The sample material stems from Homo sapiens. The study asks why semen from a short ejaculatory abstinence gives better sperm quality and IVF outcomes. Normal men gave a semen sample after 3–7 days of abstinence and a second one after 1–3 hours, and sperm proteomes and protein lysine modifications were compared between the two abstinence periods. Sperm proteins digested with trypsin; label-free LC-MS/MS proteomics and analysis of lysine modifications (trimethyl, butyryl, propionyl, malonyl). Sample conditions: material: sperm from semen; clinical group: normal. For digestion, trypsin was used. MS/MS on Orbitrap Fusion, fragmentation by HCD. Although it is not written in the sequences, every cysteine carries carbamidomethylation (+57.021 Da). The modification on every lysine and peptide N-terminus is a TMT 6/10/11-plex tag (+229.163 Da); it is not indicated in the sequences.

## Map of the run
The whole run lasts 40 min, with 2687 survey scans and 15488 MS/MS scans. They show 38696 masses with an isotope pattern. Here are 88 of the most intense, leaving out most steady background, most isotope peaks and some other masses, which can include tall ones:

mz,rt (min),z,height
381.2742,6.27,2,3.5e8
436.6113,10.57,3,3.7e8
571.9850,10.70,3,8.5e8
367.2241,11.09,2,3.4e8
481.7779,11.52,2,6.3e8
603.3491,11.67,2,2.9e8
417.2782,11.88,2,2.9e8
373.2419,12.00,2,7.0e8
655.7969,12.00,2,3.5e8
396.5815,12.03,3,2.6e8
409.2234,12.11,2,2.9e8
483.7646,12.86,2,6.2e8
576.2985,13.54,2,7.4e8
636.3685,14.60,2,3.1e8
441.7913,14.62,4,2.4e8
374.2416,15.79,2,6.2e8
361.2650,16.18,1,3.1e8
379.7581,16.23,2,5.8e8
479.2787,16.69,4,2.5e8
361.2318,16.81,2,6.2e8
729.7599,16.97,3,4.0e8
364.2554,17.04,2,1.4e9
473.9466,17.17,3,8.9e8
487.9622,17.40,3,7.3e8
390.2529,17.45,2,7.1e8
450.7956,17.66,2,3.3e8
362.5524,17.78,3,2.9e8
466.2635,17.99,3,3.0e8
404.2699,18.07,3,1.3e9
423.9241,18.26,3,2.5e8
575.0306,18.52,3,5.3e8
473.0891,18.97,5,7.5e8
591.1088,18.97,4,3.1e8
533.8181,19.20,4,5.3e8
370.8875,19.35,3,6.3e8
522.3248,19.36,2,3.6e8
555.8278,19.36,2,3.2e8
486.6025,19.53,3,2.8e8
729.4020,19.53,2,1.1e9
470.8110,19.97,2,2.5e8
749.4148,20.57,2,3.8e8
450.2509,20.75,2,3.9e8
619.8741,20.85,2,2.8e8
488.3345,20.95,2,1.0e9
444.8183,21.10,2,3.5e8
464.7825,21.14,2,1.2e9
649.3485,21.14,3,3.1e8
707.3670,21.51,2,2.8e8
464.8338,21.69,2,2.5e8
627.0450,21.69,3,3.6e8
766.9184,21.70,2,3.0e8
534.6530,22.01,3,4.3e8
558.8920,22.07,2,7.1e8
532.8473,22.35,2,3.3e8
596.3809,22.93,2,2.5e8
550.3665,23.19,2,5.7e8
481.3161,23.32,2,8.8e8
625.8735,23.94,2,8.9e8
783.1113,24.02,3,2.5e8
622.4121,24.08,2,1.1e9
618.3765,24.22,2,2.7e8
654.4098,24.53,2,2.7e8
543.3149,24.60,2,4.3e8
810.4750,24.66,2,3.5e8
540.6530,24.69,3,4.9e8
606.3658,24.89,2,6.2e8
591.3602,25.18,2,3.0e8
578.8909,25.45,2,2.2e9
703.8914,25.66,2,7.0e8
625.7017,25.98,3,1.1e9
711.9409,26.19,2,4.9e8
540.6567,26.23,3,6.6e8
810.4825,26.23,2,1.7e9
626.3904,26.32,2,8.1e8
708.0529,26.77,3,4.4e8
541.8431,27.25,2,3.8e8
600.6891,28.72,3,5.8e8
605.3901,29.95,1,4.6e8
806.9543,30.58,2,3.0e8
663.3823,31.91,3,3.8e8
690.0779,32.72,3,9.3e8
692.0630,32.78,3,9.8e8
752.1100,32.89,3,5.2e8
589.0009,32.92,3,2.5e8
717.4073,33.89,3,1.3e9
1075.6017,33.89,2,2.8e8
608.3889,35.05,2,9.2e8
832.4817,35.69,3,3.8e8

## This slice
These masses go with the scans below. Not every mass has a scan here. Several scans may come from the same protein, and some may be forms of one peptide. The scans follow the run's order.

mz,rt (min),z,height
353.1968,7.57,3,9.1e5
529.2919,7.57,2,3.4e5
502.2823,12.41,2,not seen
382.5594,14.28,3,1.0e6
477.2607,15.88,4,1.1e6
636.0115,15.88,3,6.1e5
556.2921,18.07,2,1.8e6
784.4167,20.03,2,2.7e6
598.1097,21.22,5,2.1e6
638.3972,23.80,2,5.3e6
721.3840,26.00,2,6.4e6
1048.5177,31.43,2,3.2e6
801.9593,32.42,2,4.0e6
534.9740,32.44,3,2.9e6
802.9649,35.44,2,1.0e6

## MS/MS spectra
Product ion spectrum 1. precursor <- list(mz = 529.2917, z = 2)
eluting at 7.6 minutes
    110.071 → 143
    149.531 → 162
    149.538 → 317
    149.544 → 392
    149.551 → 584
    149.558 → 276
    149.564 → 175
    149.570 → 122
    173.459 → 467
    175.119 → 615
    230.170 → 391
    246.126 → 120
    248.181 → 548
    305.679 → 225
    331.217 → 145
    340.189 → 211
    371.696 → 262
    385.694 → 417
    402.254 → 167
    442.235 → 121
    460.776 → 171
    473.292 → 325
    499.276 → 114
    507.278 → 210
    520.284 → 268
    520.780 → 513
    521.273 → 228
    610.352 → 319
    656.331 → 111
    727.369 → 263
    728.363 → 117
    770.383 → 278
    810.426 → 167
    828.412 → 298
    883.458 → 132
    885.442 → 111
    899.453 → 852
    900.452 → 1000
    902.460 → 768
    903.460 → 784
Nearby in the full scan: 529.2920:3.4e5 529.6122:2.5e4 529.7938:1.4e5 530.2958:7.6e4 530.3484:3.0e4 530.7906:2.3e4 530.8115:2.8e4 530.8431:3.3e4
Best hit: TAAHCIR
P(correct): 0.98
Source protein: Prostate-specific antigen (KLK3, P07288) (or a close relative)
Ions assigned: [(110.071, "immonium H"), (175.119, "y1"), (230.170, "whole tag"), (305.679, "b4^2"), (331.217, "b1"), (385.694, "b5^2"), (402.254, "b2"), (442.235, "b6^2"), (473.292, "b3"), (520.284, "precursor-18^2"), (520.780, "precursor-17^2"), (610.352, "b4"), (656.331, "y5"), (727.369, "y6"), (770.383, "b5"), (883.458, "b6")]

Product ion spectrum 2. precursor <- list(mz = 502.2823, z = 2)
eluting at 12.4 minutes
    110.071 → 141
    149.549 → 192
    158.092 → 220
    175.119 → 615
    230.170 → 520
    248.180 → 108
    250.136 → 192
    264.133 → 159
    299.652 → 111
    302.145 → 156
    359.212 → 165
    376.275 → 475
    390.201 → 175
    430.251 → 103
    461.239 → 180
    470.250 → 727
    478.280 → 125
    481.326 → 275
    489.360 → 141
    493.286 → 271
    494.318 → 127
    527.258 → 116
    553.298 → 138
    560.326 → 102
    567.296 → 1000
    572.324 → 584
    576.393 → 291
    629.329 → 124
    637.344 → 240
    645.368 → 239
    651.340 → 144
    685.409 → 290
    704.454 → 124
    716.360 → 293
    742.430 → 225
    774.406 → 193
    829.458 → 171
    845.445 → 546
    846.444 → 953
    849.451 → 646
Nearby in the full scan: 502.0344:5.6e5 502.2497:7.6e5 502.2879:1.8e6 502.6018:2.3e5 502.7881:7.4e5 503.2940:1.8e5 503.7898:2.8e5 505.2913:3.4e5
Best hit: CAPASIR
P(correct): 0.95
Source protein: Alkyldihydroxyacetonephosphate synthase, peroxisomal (AGPS, O00116)
Ions assigned: [(158.092, "y1-17"), (175.119, "y1"), (230.170, "whole tag"), (390.201, "b1"), (461.239, "b2"), (629.329, "b4"), (716.360, "b5")]

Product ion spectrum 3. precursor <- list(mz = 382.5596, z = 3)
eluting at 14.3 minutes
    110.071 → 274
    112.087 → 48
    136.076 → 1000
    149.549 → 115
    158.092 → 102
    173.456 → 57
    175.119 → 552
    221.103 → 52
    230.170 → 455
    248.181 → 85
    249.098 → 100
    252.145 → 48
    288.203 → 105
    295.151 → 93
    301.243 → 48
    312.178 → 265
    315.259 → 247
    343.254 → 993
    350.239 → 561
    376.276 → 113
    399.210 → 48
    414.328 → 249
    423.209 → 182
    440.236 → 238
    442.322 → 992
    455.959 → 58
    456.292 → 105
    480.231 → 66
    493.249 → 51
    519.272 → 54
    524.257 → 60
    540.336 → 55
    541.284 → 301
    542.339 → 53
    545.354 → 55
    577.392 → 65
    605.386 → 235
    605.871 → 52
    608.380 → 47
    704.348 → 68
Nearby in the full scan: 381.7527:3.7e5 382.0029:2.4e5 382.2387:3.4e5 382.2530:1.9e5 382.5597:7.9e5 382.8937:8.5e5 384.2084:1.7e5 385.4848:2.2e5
Best hit: LVYTQHR
P(correct): 0.99
Source protein: WD repeat-containing protein 81 (WDR81, Q562E7)
Ions assigned: [(110.071, "immonium H"), (112.087, "immonium R-17"), (136.076, "immonium Y"), (158.092, "y1-17"), (175.119, "y1"), (230.170, "whole tag"), (295.151, "y2-17"), (312.178, "y2"), (315.259, "a1"), (343.254, "b1"), (414.328, "a2"), (423.209, "y3-17"), (440.236, "y3"), (442.322, "b2"), (524.257, "y4-17"), (541.284, "y4"), (577.392, "a3"), (605.386, "b3"), (704.348, "y5")]

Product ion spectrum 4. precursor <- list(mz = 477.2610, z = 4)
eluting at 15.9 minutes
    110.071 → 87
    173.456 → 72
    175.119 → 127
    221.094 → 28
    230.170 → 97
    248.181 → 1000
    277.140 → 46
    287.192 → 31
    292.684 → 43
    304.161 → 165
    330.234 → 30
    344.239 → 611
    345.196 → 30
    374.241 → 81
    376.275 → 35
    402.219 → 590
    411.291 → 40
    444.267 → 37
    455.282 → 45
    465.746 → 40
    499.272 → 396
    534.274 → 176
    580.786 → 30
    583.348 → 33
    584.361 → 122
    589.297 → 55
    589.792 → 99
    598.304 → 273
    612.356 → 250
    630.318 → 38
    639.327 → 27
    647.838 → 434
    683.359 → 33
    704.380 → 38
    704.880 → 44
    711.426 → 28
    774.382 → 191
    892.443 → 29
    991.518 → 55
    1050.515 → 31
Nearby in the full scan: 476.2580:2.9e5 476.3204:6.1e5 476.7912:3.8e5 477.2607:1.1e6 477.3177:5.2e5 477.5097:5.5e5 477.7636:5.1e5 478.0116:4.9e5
Best hit: GDPIVQHRPMLEER
P(correct): 0.99
Source protein: Signal transducer and activator of transcription 3 (STAT3, P40763)
Ions assigned: [(110.071, "immonium H"), (175.119, "y1"), (230.170, "whole tag"), (287.192, "b1"), (304.161, "y2"), (402.219, "b2"), (465.746, "y7^2"), (499.272, "b3"), (534.274, "y8^2"), (584.361, "a4"), (589.297, "y9-18^2"), (589.792, "y9-17^2"), (598.304, "y9^2"), (612.356, "b4"), (639.327, "y10-17^2"), (647.838, "y10^2"), (704.380, "y11^2"), (704.880, "y11^2 13C"), (711.426, "b5"), (774.382, "y6"), (1050.515, "y8-17")]

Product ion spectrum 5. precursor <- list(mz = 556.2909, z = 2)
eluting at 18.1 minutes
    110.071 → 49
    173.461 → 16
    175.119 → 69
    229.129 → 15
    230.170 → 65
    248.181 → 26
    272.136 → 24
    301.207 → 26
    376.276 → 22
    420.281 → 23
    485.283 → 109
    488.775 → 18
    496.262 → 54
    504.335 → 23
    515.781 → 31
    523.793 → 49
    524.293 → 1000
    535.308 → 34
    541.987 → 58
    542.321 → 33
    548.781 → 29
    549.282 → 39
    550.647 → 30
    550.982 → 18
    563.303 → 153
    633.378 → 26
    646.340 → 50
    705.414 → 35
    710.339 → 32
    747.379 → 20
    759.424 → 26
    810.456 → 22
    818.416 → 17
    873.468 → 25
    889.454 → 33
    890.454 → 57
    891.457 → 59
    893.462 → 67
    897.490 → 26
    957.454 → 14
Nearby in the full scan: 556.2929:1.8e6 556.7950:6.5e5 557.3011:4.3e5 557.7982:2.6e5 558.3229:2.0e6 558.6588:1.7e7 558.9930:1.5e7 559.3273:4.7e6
Best hit: AFDM[Oxidation]INR
P(correct): 0.99
Source protein: Probable serine carboxypeptidase CPVL (CPVL, Q9H3G5)
Ions assigned: [(175.119, "y1"), (230.170, "whole tag"), (272.136, "y2-17"), (301.207, "b1"), (420.281, "a2"), (485.283, "y4-64"), (524.293, "precursor-64^2"), (535.308, "a3"), (549.282, "y4"), (563.303, "b3"), (646.340, "b4-64"), (710.339, "b4"), (747.379, "y6-64"), (759.424, "b5-64"), (873.468, "b6-64")]

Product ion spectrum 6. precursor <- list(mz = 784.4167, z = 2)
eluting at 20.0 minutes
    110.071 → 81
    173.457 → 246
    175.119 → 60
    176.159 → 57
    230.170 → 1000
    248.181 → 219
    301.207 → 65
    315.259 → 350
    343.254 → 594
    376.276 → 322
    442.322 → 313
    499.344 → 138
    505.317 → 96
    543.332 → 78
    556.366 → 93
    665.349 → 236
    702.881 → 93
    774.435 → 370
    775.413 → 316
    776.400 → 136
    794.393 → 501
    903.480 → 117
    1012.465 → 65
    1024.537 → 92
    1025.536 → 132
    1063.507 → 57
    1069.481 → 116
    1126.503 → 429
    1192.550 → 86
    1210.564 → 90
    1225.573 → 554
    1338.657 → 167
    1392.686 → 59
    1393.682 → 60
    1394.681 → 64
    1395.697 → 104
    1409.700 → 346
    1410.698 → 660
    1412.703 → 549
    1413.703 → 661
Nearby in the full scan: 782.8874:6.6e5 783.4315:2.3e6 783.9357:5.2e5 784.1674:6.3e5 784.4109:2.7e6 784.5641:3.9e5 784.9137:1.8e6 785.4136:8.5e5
Best hit: IVGGW[Dioxidation]ECEK
P(correct): 0.90
Source protein: Prostate-specific antigen (KLK3, P07288) (or a close relative)
Ions assigned: [(230.170, "whole tag"), (315.259, "a1"), (343.254, "b1"), (376.276, "y1"), (442.322, "b2"), (499.344, "b3"), (505.317, "y2"), (556.366, "b4"), (665.349, "y3"), (774.435, "b5"), (775.413, "precursor-18^2"), (794.393, "y4"), (903.480, "b6"), (1012.465, "y5"), (1063.507, "b7"), (1069.481, "y6"), (1126.503, "y7"), (1192.550, "b8"), (1225.573, "y8")]

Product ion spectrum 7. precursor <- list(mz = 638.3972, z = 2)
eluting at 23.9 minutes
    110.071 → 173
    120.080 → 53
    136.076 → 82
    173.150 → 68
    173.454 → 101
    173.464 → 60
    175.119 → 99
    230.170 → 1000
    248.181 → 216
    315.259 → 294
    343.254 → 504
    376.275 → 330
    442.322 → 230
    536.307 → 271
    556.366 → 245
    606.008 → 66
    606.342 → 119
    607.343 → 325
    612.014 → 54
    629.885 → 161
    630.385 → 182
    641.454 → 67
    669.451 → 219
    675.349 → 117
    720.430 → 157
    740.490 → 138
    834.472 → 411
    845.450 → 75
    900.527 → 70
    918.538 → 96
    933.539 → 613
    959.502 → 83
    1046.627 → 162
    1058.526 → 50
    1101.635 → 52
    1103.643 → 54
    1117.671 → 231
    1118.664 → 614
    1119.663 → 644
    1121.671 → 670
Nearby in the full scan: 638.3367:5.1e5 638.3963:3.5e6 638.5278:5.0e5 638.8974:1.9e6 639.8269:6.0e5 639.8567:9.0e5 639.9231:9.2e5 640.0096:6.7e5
Best hit: IVNLACK
P(correct): 0.99
Source protein: Alkyldihydroxyacetonephosphate synthase, peroxisomal (AGPS, O00116)
Ions assigned: [(230.170, "whole tag"), (315.259, "a1"), (343.254, "b1"), (376.275, "y1"), (442.322, "b2"), (536.307, "y2"), (556.366, "b3"), (607.343, "y3"), (629.885, "precursor-17^2"), (630.385, "precursor-17^2 13C"), (641.454, "a4"), (669.451, "b4"), (720.430, "y4"), (740.490, "b5"), (834.472, "y5"), (933.539, "y6")]

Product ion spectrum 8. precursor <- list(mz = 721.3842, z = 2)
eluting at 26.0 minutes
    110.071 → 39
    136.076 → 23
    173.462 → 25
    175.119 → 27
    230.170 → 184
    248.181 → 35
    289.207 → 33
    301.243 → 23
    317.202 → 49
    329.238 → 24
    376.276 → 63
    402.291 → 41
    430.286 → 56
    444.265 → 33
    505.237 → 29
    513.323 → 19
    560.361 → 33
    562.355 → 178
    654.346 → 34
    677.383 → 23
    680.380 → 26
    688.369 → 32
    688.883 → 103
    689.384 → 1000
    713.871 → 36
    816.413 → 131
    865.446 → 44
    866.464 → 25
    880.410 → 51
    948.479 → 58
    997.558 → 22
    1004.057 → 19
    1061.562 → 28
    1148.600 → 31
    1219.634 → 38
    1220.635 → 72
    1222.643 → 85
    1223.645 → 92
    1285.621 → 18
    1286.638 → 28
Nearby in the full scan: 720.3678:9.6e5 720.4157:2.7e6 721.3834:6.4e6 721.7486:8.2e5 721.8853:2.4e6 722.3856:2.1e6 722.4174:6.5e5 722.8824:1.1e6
Best hit: SLM[Oxidation]GMDWK
P(correct): 0.95
Source protein: Probable serine carboxypeptidase CPVL (CPVL, Q9H3G5)
Ions assigned: [(230.170, "whole tag"), (289.207, "a1"), (317.202, "b1"), (376.276, "y1"), (402.291, "a2"), (430.286, "b2"), (513.323, "b3-64"), (562.355, "y2"), (677.383, "y3"), (689.384, "precursor-64^2"), (816.413, "b6-64"), (865.446, "y5"), (880.410, "b6"), (948.479, "y6-64"), (1061.562, "y7-64")]

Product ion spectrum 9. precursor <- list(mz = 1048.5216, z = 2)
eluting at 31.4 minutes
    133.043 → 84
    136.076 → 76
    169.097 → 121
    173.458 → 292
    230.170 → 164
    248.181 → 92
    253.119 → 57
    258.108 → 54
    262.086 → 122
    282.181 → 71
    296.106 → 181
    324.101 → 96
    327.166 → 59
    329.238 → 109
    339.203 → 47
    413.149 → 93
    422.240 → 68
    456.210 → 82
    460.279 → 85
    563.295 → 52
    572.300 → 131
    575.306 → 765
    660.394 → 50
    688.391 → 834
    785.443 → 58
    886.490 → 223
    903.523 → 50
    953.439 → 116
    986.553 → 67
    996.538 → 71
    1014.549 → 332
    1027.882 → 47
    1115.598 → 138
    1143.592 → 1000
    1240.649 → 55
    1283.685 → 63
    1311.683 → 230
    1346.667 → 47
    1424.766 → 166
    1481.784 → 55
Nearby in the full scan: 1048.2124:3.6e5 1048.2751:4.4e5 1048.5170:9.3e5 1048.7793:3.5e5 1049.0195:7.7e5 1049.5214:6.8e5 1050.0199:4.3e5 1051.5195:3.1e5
Best hit: VMDLPTQEPALGTTCYA
P(correct): 0.99
Source protein: Prostate-specific antigen (KLK3, P07288)
Ions assigned: [(133.043, "immonium C(cam)"), (136.076, "immonium Y"), (169.097, "int(PA)"), (230.170, "whole tag"), (253.119, "y2"), (258.108, "int(QE)"), (262.086, "int(TC)"), (282.181, "int(PAL)"), (296.106, "int(CY-28)"), (324.101, "int(CY)"), (327.166, "int(PTQ)"), (329.238, "b1"), (339.203, "int(PALG)"), (413.149, "y3"), (456.210, "int(PTQE)"), (460.279, "b2"), (575.306, "b3"), (660.394, "a4"), (688.391, "b4"), (785.443, "b5"), (886.490, "b6"), (953.439, "y9"), (986.553, "a7"), (996.538, "b7-18"), (1014.549, "b7"), (1115.598, "a8"), (1143.592, "b8"), (1240.649, "b9"), (1283.685, "a10"), (1311.683, "b10"), (1424.766, "b11"), (1481.784, "b12")]

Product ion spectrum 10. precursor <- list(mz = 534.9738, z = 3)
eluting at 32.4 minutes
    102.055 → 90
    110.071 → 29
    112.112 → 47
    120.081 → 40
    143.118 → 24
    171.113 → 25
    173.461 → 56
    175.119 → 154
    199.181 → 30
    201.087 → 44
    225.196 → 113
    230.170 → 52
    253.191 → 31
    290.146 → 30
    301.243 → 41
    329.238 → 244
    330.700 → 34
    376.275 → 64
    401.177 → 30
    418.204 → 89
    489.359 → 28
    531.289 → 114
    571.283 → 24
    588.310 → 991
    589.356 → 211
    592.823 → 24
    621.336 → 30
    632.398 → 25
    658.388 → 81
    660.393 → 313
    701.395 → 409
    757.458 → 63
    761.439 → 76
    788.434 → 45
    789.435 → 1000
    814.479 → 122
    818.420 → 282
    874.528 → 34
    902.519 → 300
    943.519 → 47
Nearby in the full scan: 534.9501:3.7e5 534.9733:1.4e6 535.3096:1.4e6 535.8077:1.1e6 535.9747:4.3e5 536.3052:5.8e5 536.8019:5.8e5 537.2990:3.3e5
Best hit: VPYAELLGLQDR
P(correct): 0.99
Source protein: Octanoyl-[acyl-carrier-protein]:protein N-octanoyltransferase LIPT2, mitochondrial (LIPT2, A6NK58)
Ions assigned: [(102.055, "immonium E"), (143.118, "int(LG-28)"), (171.113, "int(LG)"), (175.119, "y1"), (201.087, "int(AE)"), (230.170, "whole tag"), (290.146, "y2"), (301.243, "a1"), (329.238, "b1"), (401.177, "y3-17"), (418.204, "y3"), (531.289, "y4"), (571.283, "y5-17"), (588.310, "y5"), (589.356, "b3"), (632.398, "a4"), (660.393, "b4"), (701.395, "y6"), (761.439, "a5"), (789.435, "b5"), (814.479, "y7"), (874.528, "a6"), (902.519, "b6"), (943.519, "y8")]

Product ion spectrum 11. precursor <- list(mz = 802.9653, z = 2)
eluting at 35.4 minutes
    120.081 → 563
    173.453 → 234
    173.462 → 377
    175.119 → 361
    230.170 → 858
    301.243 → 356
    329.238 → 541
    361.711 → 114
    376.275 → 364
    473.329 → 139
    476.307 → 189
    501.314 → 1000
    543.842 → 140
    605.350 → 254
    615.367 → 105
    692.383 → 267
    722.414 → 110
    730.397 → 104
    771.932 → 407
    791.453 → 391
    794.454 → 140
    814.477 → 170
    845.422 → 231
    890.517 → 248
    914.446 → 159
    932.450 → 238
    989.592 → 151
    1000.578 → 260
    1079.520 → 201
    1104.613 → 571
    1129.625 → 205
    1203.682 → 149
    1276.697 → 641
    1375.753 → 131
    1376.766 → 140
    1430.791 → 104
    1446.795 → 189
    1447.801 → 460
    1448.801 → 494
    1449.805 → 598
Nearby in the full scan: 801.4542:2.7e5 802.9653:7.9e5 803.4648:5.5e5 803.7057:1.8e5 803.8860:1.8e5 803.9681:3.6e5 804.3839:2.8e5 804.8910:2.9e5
Best hit: VFESVVVDVLNR
P(correct): 0.99
Source protein: Intermembrane lipid transfer protein VPS13A (VPS13A, Q96RL7)
Ions assigned: [(120.081, "immonium F"), (175.119, "y1"), (230.170, "whole tag"), (301.243, "a1"), (329.238, "b1"), (476.307, "b2"), (501.314, "y4"), (605.350, "b3"), (692.383, "b4"), (791.453, "b5"), (794.454, "precursor-17^2"), (814.477, "y7"), (890.517, "b6"), (989.592, "b7"), (1000.578, "y9"), (1104.613, "b8"), (1129.625, "y10"), (1203.682, "b9"), (1276.697, "y11")]

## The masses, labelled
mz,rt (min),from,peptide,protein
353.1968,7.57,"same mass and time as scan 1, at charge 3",TAAHCIR,KLK3 (or a close relative)
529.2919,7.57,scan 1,TAAHCIR,KLK3 (or a close relative)
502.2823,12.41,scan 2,CAPASIR,AGPS
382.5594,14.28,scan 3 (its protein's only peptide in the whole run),LVYTQHR,WDR81 (rests on one peptide)
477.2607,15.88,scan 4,GDPIVQHRPMLEER,STAT3
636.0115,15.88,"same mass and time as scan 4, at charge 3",GDPIVQHRPMLEER,STAT3
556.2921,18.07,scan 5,AFDM[Oxidation]INR,CPVL
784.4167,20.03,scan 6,IVGGW[Dioxidation]ECEK,KLK3 (or a close relative)
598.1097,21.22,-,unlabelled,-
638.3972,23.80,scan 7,IVNLACK,AGPS
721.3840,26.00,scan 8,SLM[Oxidation]GMDWK,CPVL
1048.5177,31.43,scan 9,VMDLPTQEPALGTTCYA,KLK3
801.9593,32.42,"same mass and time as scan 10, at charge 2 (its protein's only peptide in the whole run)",VPYAELLGLQDR,LIPT2 (rests on one peptide)
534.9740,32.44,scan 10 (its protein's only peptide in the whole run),VPYAELLGLQDR,LIPT2 (rests on one peptide)
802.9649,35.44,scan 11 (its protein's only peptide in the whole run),VFESVVVDVLNR,VPS13A (rests on one peptide)

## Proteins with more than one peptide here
- Scans 1, 6 and 9: 3 peptides of Prostate-specific antigen (KLK3, P07288). These scans cover residues 25-33, 62-68 and 138-154 of its 261 residues. 2 of the peptides could also come from a close relative.
- Scans 2 and 7: 2 peptides of Alkyldihydroxyacetonephosphate synthase, peroxisomal (AGPS, O00116). These scans cover residues 221-227 and 413-419 of its 658 residues.
- Scans 5 and 8: 2 peptides of Probable serine carboxypeptidase CPVL (CPVL, Q9H3G5). These scans cover residues 399-406 and 458-464 of its 476 residues.